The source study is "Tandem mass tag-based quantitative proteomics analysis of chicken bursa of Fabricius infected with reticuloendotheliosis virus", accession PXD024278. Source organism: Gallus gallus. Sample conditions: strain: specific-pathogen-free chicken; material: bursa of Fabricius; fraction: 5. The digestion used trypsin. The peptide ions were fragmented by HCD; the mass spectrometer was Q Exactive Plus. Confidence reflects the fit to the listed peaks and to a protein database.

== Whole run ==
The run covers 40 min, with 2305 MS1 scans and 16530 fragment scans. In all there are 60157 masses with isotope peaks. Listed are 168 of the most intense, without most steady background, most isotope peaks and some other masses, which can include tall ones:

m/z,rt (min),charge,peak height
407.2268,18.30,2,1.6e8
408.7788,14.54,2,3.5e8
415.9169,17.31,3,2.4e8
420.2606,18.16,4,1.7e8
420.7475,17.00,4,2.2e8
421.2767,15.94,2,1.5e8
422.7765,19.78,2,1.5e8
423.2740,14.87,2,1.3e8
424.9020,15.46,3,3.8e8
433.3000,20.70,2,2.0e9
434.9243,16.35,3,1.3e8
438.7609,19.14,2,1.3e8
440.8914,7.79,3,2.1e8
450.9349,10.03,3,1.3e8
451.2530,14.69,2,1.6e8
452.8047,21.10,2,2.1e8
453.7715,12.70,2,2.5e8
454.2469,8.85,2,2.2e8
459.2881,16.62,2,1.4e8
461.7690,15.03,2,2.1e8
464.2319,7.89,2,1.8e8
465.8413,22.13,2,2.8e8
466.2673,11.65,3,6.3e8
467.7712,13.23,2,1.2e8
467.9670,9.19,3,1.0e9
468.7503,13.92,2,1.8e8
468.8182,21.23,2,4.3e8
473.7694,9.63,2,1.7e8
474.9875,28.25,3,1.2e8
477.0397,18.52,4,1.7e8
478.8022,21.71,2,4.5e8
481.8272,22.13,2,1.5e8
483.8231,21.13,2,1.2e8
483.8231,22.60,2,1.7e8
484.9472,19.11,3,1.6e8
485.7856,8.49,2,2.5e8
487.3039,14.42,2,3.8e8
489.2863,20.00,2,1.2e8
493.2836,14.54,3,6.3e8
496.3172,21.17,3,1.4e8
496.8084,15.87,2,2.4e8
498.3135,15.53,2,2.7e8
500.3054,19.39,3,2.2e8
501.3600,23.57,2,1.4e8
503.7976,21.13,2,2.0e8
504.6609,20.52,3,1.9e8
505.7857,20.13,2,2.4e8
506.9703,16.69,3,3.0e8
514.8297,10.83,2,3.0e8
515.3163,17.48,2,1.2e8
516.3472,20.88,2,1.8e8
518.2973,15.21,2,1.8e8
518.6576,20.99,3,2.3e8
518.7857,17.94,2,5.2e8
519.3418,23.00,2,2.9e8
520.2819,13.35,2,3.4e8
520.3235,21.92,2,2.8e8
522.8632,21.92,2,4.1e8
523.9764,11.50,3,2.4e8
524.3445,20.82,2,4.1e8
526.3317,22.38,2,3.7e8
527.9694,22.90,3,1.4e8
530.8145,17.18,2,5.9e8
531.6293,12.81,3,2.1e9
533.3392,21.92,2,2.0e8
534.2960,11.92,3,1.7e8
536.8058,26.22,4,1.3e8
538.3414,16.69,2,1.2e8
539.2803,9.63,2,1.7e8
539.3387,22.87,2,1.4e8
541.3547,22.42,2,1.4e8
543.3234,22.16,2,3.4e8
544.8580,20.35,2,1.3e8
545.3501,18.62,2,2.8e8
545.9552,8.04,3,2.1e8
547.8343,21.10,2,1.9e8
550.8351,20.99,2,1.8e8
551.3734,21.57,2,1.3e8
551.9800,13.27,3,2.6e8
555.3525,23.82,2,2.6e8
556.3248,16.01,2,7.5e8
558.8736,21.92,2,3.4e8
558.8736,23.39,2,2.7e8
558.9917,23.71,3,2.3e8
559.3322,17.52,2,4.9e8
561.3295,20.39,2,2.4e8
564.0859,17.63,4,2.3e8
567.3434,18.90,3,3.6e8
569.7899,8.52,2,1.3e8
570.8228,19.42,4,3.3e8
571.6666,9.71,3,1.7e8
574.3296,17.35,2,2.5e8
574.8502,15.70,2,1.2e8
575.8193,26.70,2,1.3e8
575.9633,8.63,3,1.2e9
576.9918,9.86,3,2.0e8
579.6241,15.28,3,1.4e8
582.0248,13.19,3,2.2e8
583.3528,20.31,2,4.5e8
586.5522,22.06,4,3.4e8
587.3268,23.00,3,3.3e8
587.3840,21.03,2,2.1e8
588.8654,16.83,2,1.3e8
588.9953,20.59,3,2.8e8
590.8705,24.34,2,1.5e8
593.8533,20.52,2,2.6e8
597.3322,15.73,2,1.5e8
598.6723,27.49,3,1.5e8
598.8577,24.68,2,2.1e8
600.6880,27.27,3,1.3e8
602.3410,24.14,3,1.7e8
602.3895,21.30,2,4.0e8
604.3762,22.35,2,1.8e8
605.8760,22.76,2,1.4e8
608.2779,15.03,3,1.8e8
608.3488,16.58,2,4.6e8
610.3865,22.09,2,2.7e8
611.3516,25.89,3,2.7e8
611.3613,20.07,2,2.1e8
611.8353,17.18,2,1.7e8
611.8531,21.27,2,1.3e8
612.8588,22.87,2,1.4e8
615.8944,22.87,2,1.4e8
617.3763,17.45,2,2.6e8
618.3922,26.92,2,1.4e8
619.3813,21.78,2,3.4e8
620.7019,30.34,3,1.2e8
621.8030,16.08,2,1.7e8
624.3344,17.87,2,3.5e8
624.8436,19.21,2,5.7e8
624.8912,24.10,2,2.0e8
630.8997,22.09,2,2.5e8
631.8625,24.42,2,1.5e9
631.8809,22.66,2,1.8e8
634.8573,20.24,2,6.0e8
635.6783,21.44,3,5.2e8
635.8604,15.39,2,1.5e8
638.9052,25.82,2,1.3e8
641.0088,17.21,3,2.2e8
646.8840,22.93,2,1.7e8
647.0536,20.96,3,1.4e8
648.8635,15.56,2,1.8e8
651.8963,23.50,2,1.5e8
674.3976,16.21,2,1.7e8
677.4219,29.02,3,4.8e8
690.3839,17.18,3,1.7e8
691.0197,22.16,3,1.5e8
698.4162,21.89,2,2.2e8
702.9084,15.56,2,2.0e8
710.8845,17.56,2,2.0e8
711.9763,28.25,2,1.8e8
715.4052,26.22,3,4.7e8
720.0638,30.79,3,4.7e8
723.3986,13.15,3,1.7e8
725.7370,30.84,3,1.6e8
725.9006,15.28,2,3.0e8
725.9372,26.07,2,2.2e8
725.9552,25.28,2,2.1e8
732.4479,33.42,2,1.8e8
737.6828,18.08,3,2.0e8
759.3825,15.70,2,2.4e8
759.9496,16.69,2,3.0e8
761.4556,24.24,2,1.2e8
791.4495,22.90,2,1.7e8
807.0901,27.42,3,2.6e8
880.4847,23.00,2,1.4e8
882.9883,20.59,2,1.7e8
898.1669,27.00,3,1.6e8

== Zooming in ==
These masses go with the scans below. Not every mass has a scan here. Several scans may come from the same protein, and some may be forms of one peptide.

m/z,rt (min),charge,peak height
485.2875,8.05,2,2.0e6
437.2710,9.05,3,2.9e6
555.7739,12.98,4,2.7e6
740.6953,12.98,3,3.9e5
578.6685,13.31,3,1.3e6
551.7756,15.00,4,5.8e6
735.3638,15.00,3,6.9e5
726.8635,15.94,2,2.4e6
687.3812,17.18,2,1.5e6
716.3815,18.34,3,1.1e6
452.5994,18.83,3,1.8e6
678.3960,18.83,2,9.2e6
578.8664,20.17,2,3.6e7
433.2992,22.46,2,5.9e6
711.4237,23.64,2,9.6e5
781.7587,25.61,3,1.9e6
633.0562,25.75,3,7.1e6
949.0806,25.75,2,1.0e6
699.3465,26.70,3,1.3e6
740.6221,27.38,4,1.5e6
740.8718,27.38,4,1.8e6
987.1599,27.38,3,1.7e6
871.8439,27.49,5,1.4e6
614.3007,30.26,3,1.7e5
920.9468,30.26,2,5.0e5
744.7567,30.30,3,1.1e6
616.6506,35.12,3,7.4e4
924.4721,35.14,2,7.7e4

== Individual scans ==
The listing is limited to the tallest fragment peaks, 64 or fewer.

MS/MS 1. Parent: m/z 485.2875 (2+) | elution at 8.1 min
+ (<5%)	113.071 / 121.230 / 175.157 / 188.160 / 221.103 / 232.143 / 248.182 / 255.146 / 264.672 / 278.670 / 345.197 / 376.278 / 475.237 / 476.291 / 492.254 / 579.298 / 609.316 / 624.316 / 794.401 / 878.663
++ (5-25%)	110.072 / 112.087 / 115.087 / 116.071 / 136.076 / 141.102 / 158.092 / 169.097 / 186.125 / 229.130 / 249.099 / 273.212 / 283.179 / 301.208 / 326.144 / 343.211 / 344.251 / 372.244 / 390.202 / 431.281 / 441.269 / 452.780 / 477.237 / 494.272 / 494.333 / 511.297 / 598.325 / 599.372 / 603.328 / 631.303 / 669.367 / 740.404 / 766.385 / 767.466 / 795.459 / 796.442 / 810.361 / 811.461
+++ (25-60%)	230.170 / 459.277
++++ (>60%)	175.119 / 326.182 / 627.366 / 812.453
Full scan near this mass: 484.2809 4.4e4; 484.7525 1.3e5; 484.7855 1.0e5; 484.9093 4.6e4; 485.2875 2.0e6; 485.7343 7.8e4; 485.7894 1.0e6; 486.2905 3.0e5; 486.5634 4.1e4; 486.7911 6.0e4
Annotation:
y1 +R	175.119
y3 +PA	343.211
y5 +PA	511.297
y6 +S	598.325
y7 +A	669.367
b1 +[TMT6plex]-A	301.208
b2 +A	372.244
b3 +S	459.277
b5 +PA	627.366
b7 +PA	795.459
y1-NH3	158.092
y2-NH3	229.130
y3-NH3	326.182
y5-NH3	494.272
b3-H2O	441.269
a1	273.212
a2	344.251
a3	431.281
a5	599.372
a7	767.466
int. PA-CO	141.102
int. PA	169.097
imm(R-NH3)	112.087
intact tag	230.170
Match: [TMT6plex]-AASPAPAR (confidence 0.95)
From: Fatty acid amide hydrolase 2 (FAAH2, A0A8V0YXV3)

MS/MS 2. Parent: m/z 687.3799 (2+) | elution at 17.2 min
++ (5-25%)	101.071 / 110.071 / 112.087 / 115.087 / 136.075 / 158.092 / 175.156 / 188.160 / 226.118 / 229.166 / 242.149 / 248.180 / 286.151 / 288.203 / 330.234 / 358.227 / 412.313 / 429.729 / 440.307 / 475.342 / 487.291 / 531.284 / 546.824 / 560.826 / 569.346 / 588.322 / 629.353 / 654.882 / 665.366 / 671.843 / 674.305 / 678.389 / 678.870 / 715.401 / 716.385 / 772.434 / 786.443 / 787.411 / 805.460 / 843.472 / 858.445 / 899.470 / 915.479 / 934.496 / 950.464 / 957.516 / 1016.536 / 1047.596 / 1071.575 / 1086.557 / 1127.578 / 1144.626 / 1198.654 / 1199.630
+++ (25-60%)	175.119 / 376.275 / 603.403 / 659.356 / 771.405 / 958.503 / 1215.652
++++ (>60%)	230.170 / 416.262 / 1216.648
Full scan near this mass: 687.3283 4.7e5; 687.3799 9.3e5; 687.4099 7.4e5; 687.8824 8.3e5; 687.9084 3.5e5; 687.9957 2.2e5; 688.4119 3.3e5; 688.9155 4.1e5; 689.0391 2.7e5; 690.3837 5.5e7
Annotation:
y1 +R	175.119
y3 +LQ	416.262
y4 +D	531.284
y6 +LA	715.401
y7 +A	786.443
y8 +E	915.479
y9 +T	1016.536
b1 +[TMT6plex]-Q	358.227
b3 +TE	588.322
b4 +A	659.356
b5 +L	772.434
b6 +A	843.472
b7 +D	958.503
b8 +L	1071.575
b9 +Q	1199.630
y1-NH3	158.092
y2-NH3	286.151
a1	330.234
precursor-H2O²⁺	678.389
precursor-NH3²⁺	678.870
int. LQ	242.149
imm(Q)	101.071
imm(R-NH3)	112.087
intact tag	230.170
Match: [TMT6plex]-QTEALADLQR (confidence 0.99)
From: Poly [ADP-ribose] polymerase (A0A8V0ZF08)

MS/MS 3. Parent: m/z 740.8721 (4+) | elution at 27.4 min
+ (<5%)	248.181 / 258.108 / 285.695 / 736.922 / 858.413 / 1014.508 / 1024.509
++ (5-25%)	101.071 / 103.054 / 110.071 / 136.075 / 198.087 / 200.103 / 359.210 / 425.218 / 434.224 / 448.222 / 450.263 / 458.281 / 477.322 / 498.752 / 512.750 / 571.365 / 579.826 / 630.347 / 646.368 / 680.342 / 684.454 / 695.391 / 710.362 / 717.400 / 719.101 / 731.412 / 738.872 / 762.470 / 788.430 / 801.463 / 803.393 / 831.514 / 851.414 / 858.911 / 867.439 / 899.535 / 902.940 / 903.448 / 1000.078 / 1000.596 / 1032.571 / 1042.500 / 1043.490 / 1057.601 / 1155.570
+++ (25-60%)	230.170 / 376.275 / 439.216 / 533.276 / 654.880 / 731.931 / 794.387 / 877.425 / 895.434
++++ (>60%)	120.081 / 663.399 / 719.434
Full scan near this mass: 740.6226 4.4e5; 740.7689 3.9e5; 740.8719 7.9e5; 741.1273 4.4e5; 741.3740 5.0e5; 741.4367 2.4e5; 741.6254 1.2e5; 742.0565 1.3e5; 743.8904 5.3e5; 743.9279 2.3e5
Annotation:
y1 +K[TMT6plex]	376.275
y2 +T	477.322
y3 +W	663.399
y4 +V	762.470
y5 +H	899.535
y5²⁺	450.263
y7 +GT	1057.601
y8²⁺ +T	579.826
y9²⁺ +T	630.347
y10²⁺ +C[Carbamidomethyl]	710.362
y11²⁺ +G	738.872
y12²⁺ +E	803.393
y13²⁺ +Q	867.439
y14²⁺ +A	902.940
b3 +[TMT6plex]-TSD	533.276
b4 +F	680.342
b5 +N	794.387
b6 +T	895.434
b7 +F	1042.500
b8 +L	1155.570
y3-NH3	646.368
y13-H2O²⁺	858.413
y13-NH3²⁺	858.911
b6-H2O	877.425
a7	1014.508
int. AQ	200.103
int. QE	258.108
imm(Q)	101.071
imm(H)	110.071
imm(F)	120.081
intact tag	230.170
y14²⁺ isotope	903.448
Match: [TMT6plex]-TSDFNTFLAQEGC[Carbamidomethyl]TTGTHVWTK[TMT6plex] via the M+1 peak (confidence 0.99)
From: Cysteine and histidine-rich domain-containing protein 1 (CHORDC1, Q5ZML4)

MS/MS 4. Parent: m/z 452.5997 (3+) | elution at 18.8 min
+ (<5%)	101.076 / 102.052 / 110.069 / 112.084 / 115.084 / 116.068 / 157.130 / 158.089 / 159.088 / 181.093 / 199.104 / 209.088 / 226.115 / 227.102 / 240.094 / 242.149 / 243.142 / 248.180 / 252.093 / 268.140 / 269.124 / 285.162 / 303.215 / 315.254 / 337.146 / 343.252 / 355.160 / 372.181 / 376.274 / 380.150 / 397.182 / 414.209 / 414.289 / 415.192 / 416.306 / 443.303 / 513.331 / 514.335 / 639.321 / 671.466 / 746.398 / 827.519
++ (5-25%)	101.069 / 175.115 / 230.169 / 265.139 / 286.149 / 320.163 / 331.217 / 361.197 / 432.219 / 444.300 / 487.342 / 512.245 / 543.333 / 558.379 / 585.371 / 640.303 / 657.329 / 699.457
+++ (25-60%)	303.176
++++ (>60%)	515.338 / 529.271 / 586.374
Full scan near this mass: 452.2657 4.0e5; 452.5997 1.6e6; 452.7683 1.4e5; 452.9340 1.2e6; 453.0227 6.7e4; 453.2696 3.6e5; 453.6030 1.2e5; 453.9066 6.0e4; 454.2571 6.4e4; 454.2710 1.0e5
Annotation:
y2 +QR	303.176
y3 +E	432.219
y4 +P	529.271
y4²⁺	265.139
y5 +Q	657.329
b1 +[TMT6plex]-T	331.217
b2 +L	444.300
b3 +A	515.338
b4 +A	586.374
b5 +L	699.457
b6 +Q	827.519
y2-NH3	286.149
y3-H2O	414.209
y3-NH3	415.192
y4-NH3	512.245
y5-H2O	639.321
y5-NH3	640.303
y5-H2O²⁺	320.163
a2	416.306
a3	487.342
a4	558.379
a5	671.466
int. PE	227.102
int. LQ	242.149
int. QPE	355.160
intact tag	230.169
Match: [TMT6plex]-TLAALQPEQR (confidence 0.99)
From: Delta-1-pyrroline-5-carboxylate synthase (ALDH18A1, A0A8V0X9K4)

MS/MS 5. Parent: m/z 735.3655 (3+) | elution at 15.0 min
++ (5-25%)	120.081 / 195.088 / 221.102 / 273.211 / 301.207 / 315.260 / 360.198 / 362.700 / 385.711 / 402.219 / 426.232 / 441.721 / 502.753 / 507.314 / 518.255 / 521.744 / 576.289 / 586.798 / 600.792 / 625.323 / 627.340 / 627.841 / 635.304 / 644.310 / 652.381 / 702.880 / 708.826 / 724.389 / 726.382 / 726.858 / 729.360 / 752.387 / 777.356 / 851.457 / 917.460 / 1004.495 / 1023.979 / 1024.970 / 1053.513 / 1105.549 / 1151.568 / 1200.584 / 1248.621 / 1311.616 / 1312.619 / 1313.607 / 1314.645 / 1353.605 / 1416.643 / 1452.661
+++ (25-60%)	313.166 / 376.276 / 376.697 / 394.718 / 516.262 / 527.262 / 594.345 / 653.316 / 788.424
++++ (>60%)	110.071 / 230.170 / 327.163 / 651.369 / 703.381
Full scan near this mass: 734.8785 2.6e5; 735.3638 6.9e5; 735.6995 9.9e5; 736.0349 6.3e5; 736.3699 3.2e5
Annotation:
y1 +K[TMT6plex]	376.276
y2 +M	507.314
y3 +S	594.345
y4 +G	651.369
y5 +H	788.424
y5²⁺	394.718
y6 +E	917.460
y7 +S	1004.495
y7²⁺	502.753
y8 +F	1151.568
y8²⁺	576.289
y10 +SD	1353.605
y11²⁺ +V	726.858
b2 +[TMT6plex]-GD	402.219
b3 +N	516.262
b4 +H	653.316
b4²⁺	327.163
b5 +V	752.387
b5²⁺	376.697
b6 +V	851.457
b6²⁺	426.232
b8 +SD	1053.513
b8²⁺	527.262
b9 +F	1200.584
b9²⁺	600.792
b10²⁺ +S	644.310
b11 +E	1416.643
b11²⁺	708.826
b12²⁺ +H	777.356
y5-H2O²⁺	385.711
b4-H2O	635.304
b8-H2O²⁺	518.255
a4	625.323
a5	724.389
precursor-H2O³⁺	729.360
int. HG	195.088
imm(H)	110.071
imm(F)	120.081
intact tag	230.170
Match: [TMT6plex]-GDNHVVSDFSEHGSMK[TMT6plex] (confidence 0.99)
From: Delta-1-pyrroline-5-carboxylate synthase (ALDH18A1, A0A8V0X9K4)

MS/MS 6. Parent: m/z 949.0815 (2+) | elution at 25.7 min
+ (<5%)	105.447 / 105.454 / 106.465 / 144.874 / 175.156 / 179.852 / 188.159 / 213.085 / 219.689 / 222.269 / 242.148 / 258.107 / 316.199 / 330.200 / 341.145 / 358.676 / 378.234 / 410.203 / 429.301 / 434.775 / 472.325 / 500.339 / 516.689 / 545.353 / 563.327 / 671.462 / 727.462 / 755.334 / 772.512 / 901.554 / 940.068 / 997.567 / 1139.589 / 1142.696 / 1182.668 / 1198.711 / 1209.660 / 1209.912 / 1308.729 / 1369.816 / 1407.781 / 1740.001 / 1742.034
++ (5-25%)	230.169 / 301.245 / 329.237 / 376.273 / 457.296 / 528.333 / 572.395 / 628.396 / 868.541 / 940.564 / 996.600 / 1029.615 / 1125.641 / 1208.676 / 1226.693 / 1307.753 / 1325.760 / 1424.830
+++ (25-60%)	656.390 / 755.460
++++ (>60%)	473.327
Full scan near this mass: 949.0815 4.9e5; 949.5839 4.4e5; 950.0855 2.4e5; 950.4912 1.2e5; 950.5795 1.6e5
Annotation:
y1 +K[TMT6plex]	376.273
y2 +P	473.327
y3 +V	572.395
y4 +V	671.462
y5 +T	772.512
y6 +E	901.554
y7 +Q	1029.615
y8 +I	1142.696
y10 +QV	1369.816
b1 +[TMT6plex]-V	329.237
b2 +Q	457.296
b3 +A	528.333
b4 +Q	656.390
b5 +V	755.460
b6 +I	868.541
b7 +Q	996.600
b8 +E	1125.641
b9 +T	1226.693
b10 +V	1325.760
b11 +V	1424.830
b9-H2O	1208.676
b9-NH3	1209.660
b10-H2O	1307.753
b10-NH3	1308.729
a1	301.245
a2	429.301
a3	500.339
a4	628.396
a5	727.462
precursor-H2O²⁺	940.068
precursor-NH3²⁺	940.564
int. IQ	242.148
int. QE	258.107
intact tag	230.169
Match: [TMT6plex]-VQAQVIQETVVPK[TMT6plex] (confidence 0.99)
From: Splicing factor 3A subunit 1 (RCJMB04_2o2, Q5ZM84)

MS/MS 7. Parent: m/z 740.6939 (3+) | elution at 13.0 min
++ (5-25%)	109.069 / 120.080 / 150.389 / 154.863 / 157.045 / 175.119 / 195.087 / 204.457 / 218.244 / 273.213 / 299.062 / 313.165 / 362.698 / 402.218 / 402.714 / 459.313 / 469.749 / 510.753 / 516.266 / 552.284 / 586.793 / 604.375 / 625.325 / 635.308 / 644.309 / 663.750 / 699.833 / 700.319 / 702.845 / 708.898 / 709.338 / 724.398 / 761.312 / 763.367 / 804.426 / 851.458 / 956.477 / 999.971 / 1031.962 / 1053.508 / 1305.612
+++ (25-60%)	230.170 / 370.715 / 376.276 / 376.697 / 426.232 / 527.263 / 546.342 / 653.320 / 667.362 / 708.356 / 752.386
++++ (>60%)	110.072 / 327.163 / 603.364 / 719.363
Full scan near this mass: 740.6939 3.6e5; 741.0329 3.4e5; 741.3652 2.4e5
Relative to scan 5, this peptide measures about 15.99 Da heavier. Recurring here: scan 5's b5, b5²⁺, b6, b6²⁺, b8, b8²⁺, b10²⁺ and y1. Shifted by that mass, divided by the ion's charge: scan 5's y4 to 667.362, y5 to 804.426, y5²⁺ to 402.714, y7²⁺ to 510.753.
Annotation:
y1 +K[TMT6plex]	376.276
y4 +GSM[Oxidation]	667.362
y5 +H	804.426
y5²⁺	402.714
y7²⁺ +SE	510.753
b2 +[TMT6plex]-GD	402.218
b3 +N	516.266
b4 +H	653.320
b4²⁺	327.163
b5 +V	752.386
b5²⁺	376.697
b6 +V	851.458
b6²⁺	426.232
b7²⁺ +S	469.749
b8 +D	1053.508
b8²⁺	527.263
b10²⁺ +FS	644.309
y2-CH4SO	459.313
y3-CH4SO	546.342
y4-CH4SO	603.364
y5-CH4SO²⁺	370.715
b4-H2O	635.308
b11-H2O²⁺	699.833
b11-NH3²⁺	700.319
a4	625.325
a5	724.398
precursor-CH4SO³⁺	719.363
int. HG	195.087
imm(H)	110.072
imm(F)	120.080
intact tag	230.170
Match: [TMT6plex]-GDNHVVSDFSEHGSM[Oxidation]K[TMT6plex] (confidence 0.99)
From: Delta-1-pyrroline-5-carboxylate synthase (ALDH18A1, A0A8V0X9K4)

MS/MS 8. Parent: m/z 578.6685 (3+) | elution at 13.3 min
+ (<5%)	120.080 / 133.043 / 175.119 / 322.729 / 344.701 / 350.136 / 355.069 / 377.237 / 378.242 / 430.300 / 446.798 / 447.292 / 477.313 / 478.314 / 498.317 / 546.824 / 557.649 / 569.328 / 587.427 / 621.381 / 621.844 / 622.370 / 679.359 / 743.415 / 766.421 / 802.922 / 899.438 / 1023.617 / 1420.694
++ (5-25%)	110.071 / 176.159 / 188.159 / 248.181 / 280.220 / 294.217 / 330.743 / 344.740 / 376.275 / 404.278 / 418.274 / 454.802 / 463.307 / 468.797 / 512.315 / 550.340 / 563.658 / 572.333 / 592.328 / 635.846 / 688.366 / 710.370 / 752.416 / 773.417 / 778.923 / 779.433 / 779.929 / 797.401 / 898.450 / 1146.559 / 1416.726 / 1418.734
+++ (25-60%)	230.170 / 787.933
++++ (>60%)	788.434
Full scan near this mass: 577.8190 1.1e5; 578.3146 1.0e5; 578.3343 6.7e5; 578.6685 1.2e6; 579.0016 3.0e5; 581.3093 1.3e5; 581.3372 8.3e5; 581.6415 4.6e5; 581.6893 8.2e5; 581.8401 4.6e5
Annotation:
y1 +K[TMT6plex]	376.275
y2 +S	463.307
y3 +S	550.340
y4 +C[Carbamidomethyl]	710.370
y5 +S	797.401
y6 +T	898.450
y8 +TF	1146.559
b1 +[TMT6plex]-K[TMT6plex]	587.427
b1²⁺	294.217
b2²⁺ +T	344.740
b3²⁺ +F	418.274
b4²⁺ +T	468.797
b5 +S	1023.617
b5²⁺	512.315
b6²⁺ +C[Carbamidomethyl]	592.328
b7²⁺ +S	635.846
b8²⁺ +S	679.359
precursor-H2O³⁺	572.333
imm(F)	120.080
imm(C(cam))	133.043
intact tag	230.170
Match: [TMT6plex]-K[TMT6plex]TFTSC[Carbamidomethyl]SSK[TMT6plex] via the M+1 peak (confidence 0.99)
From: Interleukin-18 (IL18, Q8QFQ8)

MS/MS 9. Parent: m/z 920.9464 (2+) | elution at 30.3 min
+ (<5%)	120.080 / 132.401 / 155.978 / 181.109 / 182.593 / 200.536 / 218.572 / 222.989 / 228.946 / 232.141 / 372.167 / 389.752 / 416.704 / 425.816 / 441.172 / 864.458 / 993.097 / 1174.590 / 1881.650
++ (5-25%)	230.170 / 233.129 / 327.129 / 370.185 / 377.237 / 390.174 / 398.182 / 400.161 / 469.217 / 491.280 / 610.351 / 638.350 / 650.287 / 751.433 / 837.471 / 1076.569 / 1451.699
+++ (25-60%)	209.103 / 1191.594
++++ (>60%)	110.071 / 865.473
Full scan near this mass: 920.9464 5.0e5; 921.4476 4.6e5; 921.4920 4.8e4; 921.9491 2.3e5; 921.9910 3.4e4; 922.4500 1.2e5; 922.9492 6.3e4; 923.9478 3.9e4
Annotation:
y3 +HAY	390.174
y5 +PY	650.287
b1 +[TMT6plex]-F	377.237
b2 +N	491.280
b3 +F	638.350
b4 +L	751.433
b5 +N	865.473
b7 +PN	1076.569
b8 +D	1191.594
b10 +PY	1451.699
y3-H2O	372.167
a3	610.351
int. HA-CO	181.109
int. HA	209.103
int. PND	327.129
int. PYH	398.182
int. NPND	441.172
int. PYHA	469.217
imm(H)	110.071
imm(F)	120.080
intact tag	230.170
Match: [TMT6plex]-FNFLNPNDPYHAY (confidence 0.99)
From: Splicing factor 3A subunit 1 (RCJMB04_2o2, Q5ZM84)

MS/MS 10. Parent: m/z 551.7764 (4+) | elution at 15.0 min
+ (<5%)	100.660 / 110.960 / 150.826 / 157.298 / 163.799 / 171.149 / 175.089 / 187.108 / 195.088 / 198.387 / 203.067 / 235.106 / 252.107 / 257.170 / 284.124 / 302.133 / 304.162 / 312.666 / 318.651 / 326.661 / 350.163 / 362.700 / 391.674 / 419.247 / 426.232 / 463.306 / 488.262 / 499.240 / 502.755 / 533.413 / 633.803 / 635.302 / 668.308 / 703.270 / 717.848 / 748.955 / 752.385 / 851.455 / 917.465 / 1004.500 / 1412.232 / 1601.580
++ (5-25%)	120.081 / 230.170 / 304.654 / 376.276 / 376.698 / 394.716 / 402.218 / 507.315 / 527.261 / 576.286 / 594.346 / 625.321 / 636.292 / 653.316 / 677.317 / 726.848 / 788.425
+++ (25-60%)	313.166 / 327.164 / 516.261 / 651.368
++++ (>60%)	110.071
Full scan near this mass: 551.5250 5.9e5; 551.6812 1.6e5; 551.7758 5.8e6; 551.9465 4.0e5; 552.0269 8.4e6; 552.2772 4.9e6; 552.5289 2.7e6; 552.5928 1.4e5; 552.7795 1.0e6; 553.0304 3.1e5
The same neutral mass as scan 5, in a different charge state and at about the same time. The peaks in common include that scan's y4, y5, y5²⁺, y6, y7, y7²⁺, y8²⁺ and y11²⁺.
Annotation:
y1 +K[TMT6plex]	376.276
y2 +M	507.315
y3 +S	594.346
y4 +G	651.368
y5 +H	788.425
y5²⁺	394.716
y6 +E	917.465
y7 +S	1004.500
y7²⁺	502.755
y8²⁺ +F	576.286
y9²⁺ +D	633.803
y10²⁺ +S	677.317
y11²⁺ +V	726.848
b2 +[TMT6plex]-GD	402.218
b3 +N	516.261
b4 +H	653.316
b4²⁺	327.164
b5 +V	752.385
b5²⁺	376.698
b6 +V	851.455
b6²⁺	426.232
b8²⁺ +SD	527.261
y10-H2O²⁺	668.308
y11-H2O²⁺	717.848
b3-NH3	499.240
b4-H2O	635.302
b4-NH3	636.292
b4-NH3²⁺	318.651
a3	488.262
a4	625.321
int. VS	187.108
int. HG	195.088
int. SD	203.067
int. FS	235.106
int. NH	252.107
int. VSD-H2O	284.124
int. VSD	302.133
imm(H)	110.071
imm(F)	120.081
intact tag	230.170
Match: [TMT6plex]-GDNHVVSDFSEHGSMK[TMT6plex] (confidence 0.99)
From: Delta-1-pyrroline-5-carboxylate synthase (ALDH18A1, A0A8V0X9K4)

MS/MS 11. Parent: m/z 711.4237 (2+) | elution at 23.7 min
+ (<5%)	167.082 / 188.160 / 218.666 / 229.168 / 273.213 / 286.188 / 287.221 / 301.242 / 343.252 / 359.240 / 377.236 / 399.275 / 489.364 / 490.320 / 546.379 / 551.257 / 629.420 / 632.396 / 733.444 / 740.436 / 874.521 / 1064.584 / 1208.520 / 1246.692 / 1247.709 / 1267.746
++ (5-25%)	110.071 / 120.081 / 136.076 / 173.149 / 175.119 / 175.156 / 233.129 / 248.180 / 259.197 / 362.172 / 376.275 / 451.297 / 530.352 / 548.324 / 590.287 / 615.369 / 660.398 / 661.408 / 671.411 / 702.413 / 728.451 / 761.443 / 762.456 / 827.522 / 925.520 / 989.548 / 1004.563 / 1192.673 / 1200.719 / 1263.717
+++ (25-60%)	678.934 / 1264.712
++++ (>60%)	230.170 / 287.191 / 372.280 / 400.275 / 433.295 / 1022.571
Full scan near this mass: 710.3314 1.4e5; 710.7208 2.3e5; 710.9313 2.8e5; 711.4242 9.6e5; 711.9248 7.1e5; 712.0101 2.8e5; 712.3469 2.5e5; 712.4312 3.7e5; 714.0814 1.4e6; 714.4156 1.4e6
Annotation:
y1 +K[TMT6plex]	376.275
y2 +G	433.295
y3 +N[Deamidated]	548.324
y4 +I	661.408
y5 +T	762.456
y6 +Y	925.520
y7 +P	1022.571
b1 +[TMT6plex]-G	287.191
b2 +I	400.275
b4 +PY	660.398
b5 +T	761.443
b6 +I	874.521
b7 +N[Deamidated]	989.548
y7-H2O	1004.563
a1	259.197
a2	372.280
a4	632.396
a5	733.444
precursor-H2O²⁺	702.413
int. PYT	362.172
imm(Y)	136.076
intact tag	230.170
Match: [TMT6plex]-GIPYTIN[Deamidated]GK[TMT6plex] (confidence 0.99)
From: Acetoacetyl-CoA synthetase (AACS, Q5ZLG0)

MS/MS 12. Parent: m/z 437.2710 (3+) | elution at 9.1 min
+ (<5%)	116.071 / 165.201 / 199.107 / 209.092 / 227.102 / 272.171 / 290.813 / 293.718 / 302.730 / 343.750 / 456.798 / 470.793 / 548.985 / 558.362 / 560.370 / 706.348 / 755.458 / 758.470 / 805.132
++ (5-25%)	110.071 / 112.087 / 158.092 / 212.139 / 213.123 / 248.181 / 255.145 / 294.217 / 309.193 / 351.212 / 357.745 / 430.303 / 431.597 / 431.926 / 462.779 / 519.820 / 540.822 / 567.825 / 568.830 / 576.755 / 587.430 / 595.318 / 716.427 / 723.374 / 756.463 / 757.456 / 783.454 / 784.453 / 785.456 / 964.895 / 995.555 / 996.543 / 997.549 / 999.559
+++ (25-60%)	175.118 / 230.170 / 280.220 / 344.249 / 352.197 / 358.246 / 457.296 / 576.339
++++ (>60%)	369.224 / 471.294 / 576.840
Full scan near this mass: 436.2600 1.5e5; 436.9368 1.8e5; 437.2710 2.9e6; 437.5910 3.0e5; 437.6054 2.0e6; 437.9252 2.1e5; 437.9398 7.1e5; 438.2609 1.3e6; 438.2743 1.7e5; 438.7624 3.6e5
Annotation:
y1 +R	175.118
y2 +P	272.171
y3 +P	369.224
y5 +PE	595.318
y6 +Q	723.374
b1 +[TMT6plex]-K[TMT6plex]	587.430
b1²⁺	294.217
b2²⁺ +Q	358.246
b4²⁺ +PE	471.294
b5²⁺ +P	519.820
y1-NH3	158.092
y2-NH3	255.145
y3-H2O	351.212
y3-NH3	352.197
y6-NH3	706.348
b4-NH3²⁺	462.779
precursor-NH3³⁺	431.597
int. PE-CO	199.107
int. PE-H2O	209.092
int. PE	227.102
imm(R-NH3)	112.087
intact tag	230.170
Match: [TMT6plex]-K[TMT6plex]QPEPPR (confidence 0.99)
From: Nucleolar MIF4G domain-containing protein 1 (NOM1, A0A8V1A366)

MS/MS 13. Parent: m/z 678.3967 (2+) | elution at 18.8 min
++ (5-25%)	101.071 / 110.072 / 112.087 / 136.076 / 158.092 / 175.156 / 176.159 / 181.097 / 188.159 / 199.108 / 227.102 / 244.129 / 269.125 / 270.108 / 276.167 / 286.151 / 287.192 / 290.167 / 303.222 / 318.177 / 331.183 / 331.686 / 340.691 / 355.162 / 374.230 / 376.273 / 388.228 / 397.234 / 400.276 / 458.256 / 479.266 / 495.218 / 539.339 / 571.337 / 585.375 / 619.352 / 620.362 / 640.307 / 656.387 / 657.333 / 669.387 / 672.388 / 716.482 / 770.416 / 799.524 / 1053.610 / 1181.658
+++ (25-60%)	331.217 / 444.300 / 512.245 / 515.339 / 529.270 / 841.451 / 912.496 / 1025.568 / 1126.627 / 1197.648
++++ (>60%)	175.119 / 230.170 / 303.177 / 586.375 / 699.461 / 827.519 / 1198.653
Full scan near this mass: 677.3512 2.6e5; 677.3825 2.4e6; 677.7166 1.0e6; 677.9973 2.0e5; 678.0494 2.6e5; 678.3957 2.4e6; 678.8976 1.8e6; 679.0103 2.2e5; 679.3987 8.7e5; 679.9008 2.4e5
Same neutral mass as scan 4, in a different charge state and at about the same time. Recurring here: that scan's b2, b3, b4, b5, b6, y2, y4 and y5.
Annotation:
y1 +R	175.119
y2 +Q	303.177
y4 +PE	529.270
y5 +Q	657.333
y6 +L	770.416
y7 +A	841.451
y8 +A	912.496
y9 +L	1025.568
b1 +[TMT6plex]-T	331.217
b2 +L	444.300
b3 +A	515.339
b4 +A	586.375
b5 +L	699.461
b6 +Q	827.519
b8 +PE	1053.610
b9 +Q	1181.658
y1-NH3	158.092
y2-NH3	286.151
y4-NH3	512.245
y5-NH3	640.307
a1	303.222
a6	799.524
precursor-H2O²⁺	669.387
int. PE-CO	199.108
int. PE	227.102
int. QPE	355.162
imm(Q)	101.071
imm(R-NH3)	112.087
intact tag	230.170
Match: [TMT6plex]-TLAALQPEQR (confidence 0.99)
From: Delta-1-pyrroline-5-carboxylate synthase (ALDH18A1, A0A8V0X9K4)

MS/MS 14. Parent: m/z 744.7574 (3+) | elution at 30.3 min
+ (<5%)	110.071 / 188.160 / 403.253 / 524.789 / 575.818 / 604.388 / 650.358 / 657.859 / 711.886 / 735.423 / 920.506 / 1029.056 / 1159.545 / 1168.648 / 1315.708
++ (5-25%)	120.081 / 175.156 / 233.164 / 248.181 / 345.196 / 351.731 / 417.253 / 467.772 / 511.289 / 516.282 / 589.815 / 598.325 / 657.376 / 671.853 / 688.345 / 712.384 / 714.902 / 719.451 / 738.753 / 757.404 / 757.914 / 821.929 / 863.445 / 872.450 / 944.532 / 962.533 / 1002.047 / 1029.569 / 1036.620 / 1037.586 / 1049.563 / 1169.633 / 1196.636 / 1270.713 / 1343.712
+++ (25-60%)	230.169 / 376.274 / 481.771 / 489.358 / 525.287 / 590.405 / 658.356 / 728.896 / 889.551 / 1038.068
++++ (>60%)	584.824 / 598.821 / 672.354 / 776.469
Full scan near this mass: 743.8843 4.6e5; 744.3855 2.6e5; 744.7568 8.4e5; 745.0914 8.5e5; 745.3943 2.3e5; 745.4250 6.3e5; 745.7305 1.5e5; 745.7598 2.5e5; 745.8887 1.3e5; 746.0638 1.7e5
Annotation:
y1 +K[TMT6plex]	376.274
y2 +L	489.358
y3 +T	590.405
y4 +E	719.451
y5 +G	776.469
y6 +L	889.551
y7 +F	1036.620
y9 +SF	1270.713
y12²⁺ +K[TMT6plex]ME	944.532
b1 +[TMT6plex]-D	345.196
b2²⁺ +K[TMT6plex]	351.731
b3²⁺ +M	417.253
b4 +E	962.533
b4²⁺	481.771
b5 +S	1049.563
b5²⁺	525.287
b6 +F	1196.636
b6²⁺	598.821
b7 +F	1343.712
b7²⁺	672.354
b8²⁺ +L	728.896
b9²⁺ +G	757.404
b10²⁺ +E	821.929
b11²⁺ +T	872.450
b5-H2O²⁺	516.282
b6-H2O²⁺	589.815
b11-H2O²⁺	863.445
a7	1315.708
precursor-H2O³⁺	738.753
imm(F)	120.081
intact tag	230.169
Match: [TMT6plex]-DK[TMT6plex]MESFFLGETLK[TMT6plex] (confidence 0.99)
From: alpha-1,2-Mannosidase (MAN1B1, A0A8V1ABV1)

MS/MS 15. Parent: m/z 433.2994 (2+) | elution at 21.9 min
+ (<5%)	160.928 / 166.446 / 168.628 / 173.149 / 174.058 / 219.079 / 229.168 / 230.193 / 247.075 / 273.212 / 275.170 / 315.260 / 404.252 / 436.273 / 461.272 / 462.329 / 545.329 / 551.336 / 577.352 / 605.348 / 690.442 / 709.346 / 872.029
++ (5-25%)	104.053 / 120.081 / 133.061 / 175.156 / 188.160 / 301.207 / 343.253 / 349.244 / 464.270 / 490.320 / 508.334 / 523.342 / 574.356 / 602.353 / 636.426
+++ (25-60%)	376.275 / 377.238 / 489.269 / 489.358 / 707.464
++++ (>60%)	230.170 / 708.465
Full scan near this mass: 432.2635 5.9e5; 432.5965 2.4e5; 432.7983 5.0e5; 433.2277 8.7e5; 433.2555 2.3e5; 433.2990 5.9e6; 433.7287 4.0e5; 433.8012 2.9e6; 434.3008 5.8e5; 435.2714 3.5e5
Annotation: none made
Match: not identified

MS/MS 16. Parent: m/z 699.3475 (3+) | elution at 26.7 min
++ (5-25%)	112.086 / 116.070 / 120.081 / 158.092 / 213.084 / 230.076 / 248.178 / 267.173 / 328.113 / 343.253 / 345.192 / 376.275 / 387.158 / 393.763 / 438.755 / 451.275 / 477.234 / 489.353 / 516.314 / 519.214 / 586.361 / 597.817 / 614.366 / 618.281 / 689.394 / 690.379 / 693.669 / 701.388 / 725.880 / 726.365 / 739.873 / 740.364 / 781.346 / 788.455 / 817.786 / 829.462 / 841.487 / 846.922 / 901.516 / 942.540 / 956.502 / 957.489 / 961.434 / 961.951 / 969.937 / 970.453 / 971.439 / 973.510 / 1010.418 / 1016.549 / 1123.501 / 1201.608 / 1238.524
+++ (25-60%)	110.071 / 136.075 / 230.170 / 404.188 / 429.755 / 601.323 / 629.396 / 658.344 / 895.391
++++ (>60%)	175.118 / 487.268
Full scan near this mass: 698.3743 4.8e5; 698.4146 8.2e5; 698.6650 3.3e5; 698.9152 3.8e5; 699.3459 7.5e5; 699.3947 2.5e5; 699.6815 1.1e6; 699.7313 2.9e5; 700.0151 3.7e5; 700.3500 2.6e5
Annotation:
y1 +R	175.118
y3 +ND	404.188
y4 +D	519.214
y5 +V	618.281
y6 +Y	781.346
y7 +N	895.391
y8 +D	1010.418
y9 +L	1123.501
y10 +D	1238.524
b2²⁺ +[TMT6plex]-FR	267.173
b5²⁺ +IPD	429.755
b6²⁺ +D	487.268
b8²⁺ +LD	601.323
b9²⁺ +N	658.344
b10²⁺ +Y	739.873
b12²⁺ +VD	846.922
y1-NH3	158.092
y3-NH3	387.158
b2-NH3	516.314
b3-NH3	629.396
b6-NH3	956.502
precursor-NH3³⁺	693.669
int. PD	213.084
int. DN	230.076
int. PDD	328.113
imm(R-NH3)	112.086
imm(F)	120.081
imm(Y)	136.075
intact tag	230.170
Match: [TMT6plex]-FRIPDDLDNYVDNDR (confidence 0.99)
From: PGAP2-interacting protein (CWH43, A0A8V0YQ34)

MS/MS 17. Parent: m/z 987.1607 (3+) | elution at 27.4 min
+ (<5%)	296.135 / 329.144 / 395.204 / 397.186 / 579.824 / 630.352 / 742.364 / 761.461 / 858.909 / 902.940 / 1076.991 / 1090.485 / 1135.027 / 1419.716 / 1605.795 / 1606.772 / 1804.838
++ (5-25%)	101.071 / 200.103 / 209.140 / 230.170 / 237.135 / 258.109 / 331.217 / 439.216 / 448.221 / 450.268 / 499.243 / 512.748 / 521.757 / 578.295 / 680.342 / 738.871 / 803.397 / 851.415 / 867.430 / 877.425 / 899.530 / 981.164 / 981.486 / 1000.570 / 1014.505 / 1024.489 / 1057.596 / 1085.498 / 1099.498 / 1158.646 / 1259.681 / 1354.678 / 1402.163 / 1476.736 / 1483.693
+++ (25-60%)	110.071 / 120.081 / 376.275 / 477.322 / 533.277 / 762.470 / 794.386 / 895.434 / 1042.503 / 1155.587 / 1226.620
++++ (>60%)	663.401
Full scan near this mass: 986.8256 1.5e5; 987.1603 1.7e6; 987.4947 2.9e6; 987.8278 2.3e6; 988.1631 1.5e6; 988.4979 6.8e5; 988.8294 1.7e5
Annotation:
y1 +K[TMT6plex]	376.275
y2 +T	477.322
y3 +W	663.401
y4 +V	762.470
y5 +H	899.530
y5²⁺	450.268
y6 +T	1000.570
y7 +G	1057.596
y8 +T	1158.646
y8²⁺	579.824
y9 +T	1259.681
y9²⁺	630.352
y10 +C[Carbamidomethyl]	1419.716
y11 +G	1476.736
y11²⁺	738.871
y12 +E	1605.795
y12²⁺	803.397
y13²⁺ +Q	867.430
y14²⁺ +A	902.940
b1 +[TMT6plex]-T	331.217
b3 +SD	533.277
b4 +F	680.342
b5 +N	794.386
b6 +T	895.434
b7 +F	1042.503
b8 +L	1155.587
b9 +A	1226.620
b10 +Q	1354.678
b18²⁺	1099.498
y13-NH3²⁺	858.909
b6-H2O	877.425
b7-H2O	1024.489
b18-H2O²⁺	1090.485
a7	1014.505
precursor-H2O³⁺	981.164
precursor-NH3³⁺	981.486
int. AQ	200.103
int. HV-CO	209.140
int. HV	237.135
int. QE	258.109
int. GTH	296.135
int. AQE	329.144
int. GTHV	395.204
imm(Q)	101.071
imm(H)	110.071
imm(F)	120.081
intact tag	230.170
Match: [TMT6plex]-TSDFNTFLAQEGC[Carbamidomethyl]TTGTHVWTK[TMT6plex] (confidence 0.99)
From: Cysteine and histidine-rich domain-containing protein 1 (CHORDC1, Q5ZML4)

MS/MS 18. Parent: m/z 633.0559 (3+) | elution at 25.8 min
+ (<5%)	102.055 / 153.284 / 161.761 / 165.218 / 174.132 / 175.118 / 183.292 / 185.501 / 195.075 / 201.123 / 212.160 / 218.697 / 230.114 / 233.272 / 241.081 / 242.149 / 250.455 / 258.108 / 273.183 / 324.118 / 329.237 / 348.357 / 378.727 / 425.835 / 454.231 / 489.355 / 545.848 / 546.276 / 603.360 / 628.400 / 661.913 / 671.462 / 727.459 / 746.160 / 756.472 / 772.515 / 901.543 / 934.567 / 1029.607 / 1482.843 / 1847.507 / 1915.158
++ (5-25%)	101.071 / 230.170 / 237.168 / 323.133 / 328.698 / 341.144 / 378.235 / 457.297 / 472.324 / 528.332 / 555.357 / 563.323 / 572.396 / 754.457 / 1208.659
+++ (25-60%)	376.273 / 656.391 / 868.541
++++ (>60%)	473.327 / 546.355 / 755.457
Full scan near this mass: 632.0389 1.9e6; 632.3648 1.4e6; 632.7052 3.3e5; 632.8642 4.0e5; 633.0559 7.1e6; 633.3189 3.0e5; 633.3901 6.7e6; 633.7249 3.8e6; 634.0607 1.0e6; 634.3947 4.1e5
The same neutral mass as scan 6, at another charge and at about the same time. Shared peaks include that scan's b6, y1, y2, y3, y4, y5, y6 and y7.
Annotation:
y1 +K[TMT6plex]	376.273
y2 +P	473.327
y2²⁺	237.168
y3 +V	572.396
y4 +V	671.462
y5 +T	772.515
y6 +E	901.543
y7 +Q	1029.607
b1 +[TMT6plex]-V	329.237
b2 +Q	457.297
b3 +A	528.332
b4 +Q	656.391
b5 +V	755.457
b6 +I	868.541
a5	727.459
int. TV	201.123
int. QE-CO	230.114
int. IQ	242.149
int. QE	258.108
imm(Q)	101.071
imm(E)	102.055
intact tag	230.170
Match: [TMT6plex]-VQAQVIQETVVPK[TMT6plex] (confidence 0.99)
From: Splicing factor 3A subunit 1 (RCJMB04_2o2, Q5ZM84)

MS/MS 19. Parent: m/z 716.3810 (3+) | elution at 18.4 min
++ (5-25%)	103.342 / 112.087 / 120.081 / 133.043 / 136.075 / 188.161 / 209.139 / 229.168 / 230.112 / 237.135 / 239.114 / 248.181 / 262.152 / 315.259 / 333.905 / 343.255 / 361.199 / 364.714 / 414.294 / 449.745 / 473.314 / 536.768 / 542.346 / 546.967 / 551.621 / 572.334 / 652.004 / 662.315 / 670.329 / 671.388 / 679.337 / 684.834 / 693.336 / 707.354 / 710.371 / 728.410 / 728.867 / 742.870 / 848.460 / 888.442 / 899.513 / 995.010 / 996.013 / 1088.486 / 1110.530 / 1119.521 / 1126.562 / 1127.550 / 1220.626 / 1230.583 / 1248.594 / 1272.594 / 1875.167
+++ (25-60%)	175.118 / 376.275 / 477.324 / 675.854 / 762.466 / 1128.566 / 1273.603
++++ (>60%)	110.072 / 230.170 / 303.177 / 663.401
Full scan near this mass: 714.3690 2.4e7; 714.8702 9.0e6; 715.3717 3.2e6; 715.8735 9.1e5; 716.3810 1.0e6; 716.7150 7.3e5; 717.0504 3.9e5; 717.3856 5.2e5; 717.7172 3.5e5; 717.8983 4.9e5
Compared with scan 17, this peptide measures about 812.34 Da lighter. Shared peaks include scan 17's y1, y2, y3, y4 and y5. Shifted by that mass, divided by the ion's charge: scan 17's b8 to 343.255 (b1 here), b10 to 542.346 (b3 here), b18²⁺ to 693.336 (b11²⁺ here).
Annotation:
y1 +K[TMT6plex]	376.275
y2 +T	477.324
y3 +W	663.401
y4 +V	762.466
y5 +H	899.513
y10²⁺	710.371
b1 +[TMT6plex]-L	343.255
b2 +A	414.294
b3 +Q	542.346
b4 +E	671.388
b5 +G	728.410
b6 +C[Carbamidomethyl]	888.442
b10	1248.594
b11²⁺ +H	693.336
b12²⁺ +V	742.870
b10-H2O	1230.583
b11-NH3²⁺	684.834
a1	315.259
int. HV-CO	209.139
int. HV	237.135
int. TH	239.114
imm(H)	110.072
imm(C(cam))	133.043
intact tag	230.170
Match: [TMT6plex]-LAQEGC[Carbamidomethyl]TTGTHVWTK[TMT6plex] (confidence 0.99)
From: Cysteine and histidine-rich domain-containing protein 1 (CHORDC1, Q5ZML4)

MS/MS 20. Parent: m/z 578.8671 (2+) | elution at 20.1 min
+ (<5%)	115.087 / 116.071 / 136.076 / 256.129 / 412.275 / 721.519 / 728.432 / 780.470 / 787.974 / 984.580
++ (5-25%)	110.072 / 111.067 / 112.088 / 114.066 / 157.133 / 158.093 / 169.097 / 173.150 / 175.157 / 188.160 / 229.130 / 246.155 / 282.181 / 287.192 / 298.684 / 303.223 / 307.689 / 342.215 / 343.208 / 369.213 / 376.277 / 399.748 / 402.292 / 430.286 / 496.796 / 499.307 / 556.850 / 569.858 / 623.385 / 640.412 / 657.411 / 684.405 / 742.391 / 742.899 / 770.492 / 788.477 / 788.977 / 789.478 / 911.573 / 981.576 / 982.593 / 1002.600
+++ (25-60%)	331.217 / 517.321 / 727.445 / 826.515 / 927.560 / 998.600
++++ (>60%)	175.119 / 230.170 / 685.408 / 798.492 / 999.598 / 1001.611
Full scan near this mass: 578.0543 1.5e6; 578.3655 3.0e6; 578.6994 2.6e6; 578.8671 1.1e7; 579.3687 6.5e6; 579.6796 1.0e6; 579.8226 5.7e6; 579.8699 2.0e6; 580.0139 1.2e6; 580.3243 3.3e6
Annotation:
y1 +R	175.119
y2 +A	246.155
y6	640.412
y7 +S	727.445
y8 +V	826.515
b1 +[TMT6plex]-T	331.217
b2 +V	430.286
b3 +S	517.321
b5 +PA	685.408
b6 +L	798.492
b7 +I	911.573
y1-NH3	158.093
y2-NH3	229.130
y3-NH3	342.215
y6-NH3	623.385
b2-H2O	412.275
b3-H2O	499.307
a1	303.223
a2	402.292
a5	657.411
a6	770.492
precursor-H2O²⁺	569.858
int. PA	169.097
int. SPA	256.129
int. PAL	282.181
int. SPAL	369.213
imm(R-NH3)	112.088
intact tag	230.170
Match: [TMT6plex]-TVSPALIAR (confidence 0.99)
From: Cullin associated and neddylation dissociated 1 (CAND1, F1NHL2)

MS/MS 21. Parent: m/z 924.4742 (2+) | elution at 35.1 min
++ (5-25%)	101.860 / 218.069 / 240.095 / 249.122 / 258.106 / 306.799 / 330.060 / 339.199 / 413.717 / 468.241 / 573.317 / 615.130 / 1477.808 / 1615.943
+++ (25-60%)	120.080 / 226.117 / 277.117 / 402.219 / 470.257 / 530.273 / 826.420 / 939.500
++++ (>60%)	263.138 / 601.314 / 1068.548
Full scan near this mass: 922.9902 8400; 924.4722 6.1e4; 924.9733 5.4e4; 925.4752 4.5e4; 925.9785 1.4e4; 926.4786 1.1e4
Annotation:
y2 +PF	263.138
b2 +[TMT6plex]-GD	402.219
b3 +Q	530.273
b4 +A	601.314
b6 +PQ	826.420
b7 +L	939.500
b8 +E	1068.548
a4	573.317
int. PQ	226.117
int. EQ-H2O	240.095
int. EF-CO	249.122
int. EQ	258.106
int. EF	277.117
int. PQL	339.199
int. PQLE	468.241
imm(F)	120.080
Match: [TMT6plex]-GDQAPQLEFEQLPF (confidence 0.99)
From: Acetoacetyl-CoA synthetase (AACS, Q5ZLG0)

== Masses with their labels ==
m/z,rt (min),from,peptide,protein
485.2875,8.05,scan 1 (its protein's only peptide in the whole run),[TMT6plex]-AASPAPAR,FAAH2 (rests on one peptide)
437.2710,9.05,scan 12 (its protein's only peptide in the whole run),[TMT6plex]-K[TMT6plex]QPEPPR,NOM1 (rests on one peptide)
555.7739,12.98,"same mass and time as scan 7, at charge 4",[TMT6plex]-GDNHVVSDFSEHGSM[Oxidation]K[TMT6plex],ALDH18A1
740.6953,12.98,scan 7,[TMT6plex]-GDNHVVSDFSEHGSM[Oxidation]K[TMT6plex],ALDH18A1
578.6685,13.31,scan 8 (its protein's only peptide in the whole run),[TMT6plex]-K[TMT6plex]TFTSC[Carbamidomethyl]SSK[TMT6plex] via the M+1 peak,IL18 (rests on one peptide)
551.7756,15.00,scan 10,[TMT6plex]-GDNHVVSDFSEHGSMK[TMT6plex],ALDH18A1
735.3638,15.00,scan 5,[TMT6plex]-GDNHVVSDFSEHGSMK[TMT6plex],ALDH18A1
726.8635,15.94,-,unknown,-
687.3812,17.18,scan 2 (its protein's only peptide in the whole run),[TMT6plex]-QTEALADLQR,Poly [ADP-ribose] polymerase (A0A8V0ZF08) (rests on one peptide)
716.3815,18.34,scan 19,[TMT6plex]-LAQEGC[Carbamidomethyl]TTGTHVWTK[TMT6plex],CHORDC1
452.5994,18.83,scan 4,[TMT6plex]-TLAALQPEQR,ALDH18A1
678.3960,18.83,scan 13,[TMT6plex]-TLAALQPEQR,ALDH18A1
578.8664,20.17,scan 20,[TMT6plex]-TVSPALIAR,CAND1
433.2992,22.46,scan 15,unknown,-
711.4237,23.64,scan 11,[TMT6plex]-GIPYTIN[Deamidated]GK[TMT6plex],AACS
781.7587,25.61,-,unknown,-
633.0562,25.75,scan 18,[TMT6plex]-VQAQVIQETVVPK[TMT6plex],Splicing factor 3A subunit 1 (Q5ZM84)
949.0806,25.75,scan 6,[TMT6plex]-VQAQVIQETVVPK[TMT6plex],Splicing factor 3A subunit 1 (Q5ZM84)
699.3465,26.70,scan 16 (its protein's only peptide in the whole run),[TMT6plex]-FRIPDDLDNYVDNDR,CWH43 (rests on one peptide)
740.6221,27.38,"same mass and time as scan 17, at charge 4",[TMT6plex]-TSDFNTFLAQEGC[Carbamidomethyl]TTGTHVWTK[TMT6plex],CHORDC1
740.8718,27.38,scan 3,[TMT6plex]-TSDFNTFLAQEGC[Carbamidomethyl]TTGTHVWTK[TMT6plex] via the M+1 peak,CHORDC1
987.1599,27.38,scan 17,[TMT6plex]-TSDFNTFLAQEGC[Carbamidomethyl]TTGTHVWTK[TMT6plex],CHORDC1
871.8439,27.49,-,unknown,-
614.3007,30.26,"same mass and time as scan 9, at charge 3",[TMT6plex]-FNFLNPNDPYHAY,Splicing factor 3A subunit 1 (Q5ZM84)
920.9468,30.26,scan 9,[TMT6plex]-FNFLNPNDPYHAY,Splicing factor 3A subunit 1 (Q5ZM84)
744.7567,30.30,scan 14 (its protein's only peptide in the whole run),[TMT6plex]-DK[TMT6plex]MESFFLGETLK[TMT6plex],MAN1B1 (rests on one peptide)
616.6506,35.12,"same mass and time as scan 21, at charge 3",[TMT6plex]-GDQAPQLEFEQLPF,AACS
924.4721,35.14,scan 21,[TMT6plex]-GDQAPQLEFEQLPF,AACS

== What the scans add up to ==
- Scans 3, 17 and 19: 2 peptides of Cysteine and histidine-rich domain-containing protein 1 (CHORDC1, Q5ZML4). These scans cover residues 199-220 of its 331 residues.
- Scans 4, 5, 7, 10 and 13: 2 peptides of Delta-1-pyrroline-5-carboxylate synthase (ALDH18A1, A0A8V0X9K4). These scans cover residues 381-390 and 793-808 of its 822 residues.
- Scans 6, 9 and 18: 2 peptides of Splicing factor 3A subunit 1 (RCJMB04_2o2, Q5ZM84). These scans cover residues 79-91 and 129-141 of its 791 residues.
- Scans 11 and 21: 2 peptides of Acetoacetyl-CoA synthetase (AACS, Q5ZLG0). These scans cover residues 263-276 and 620-628 of its 667 residues.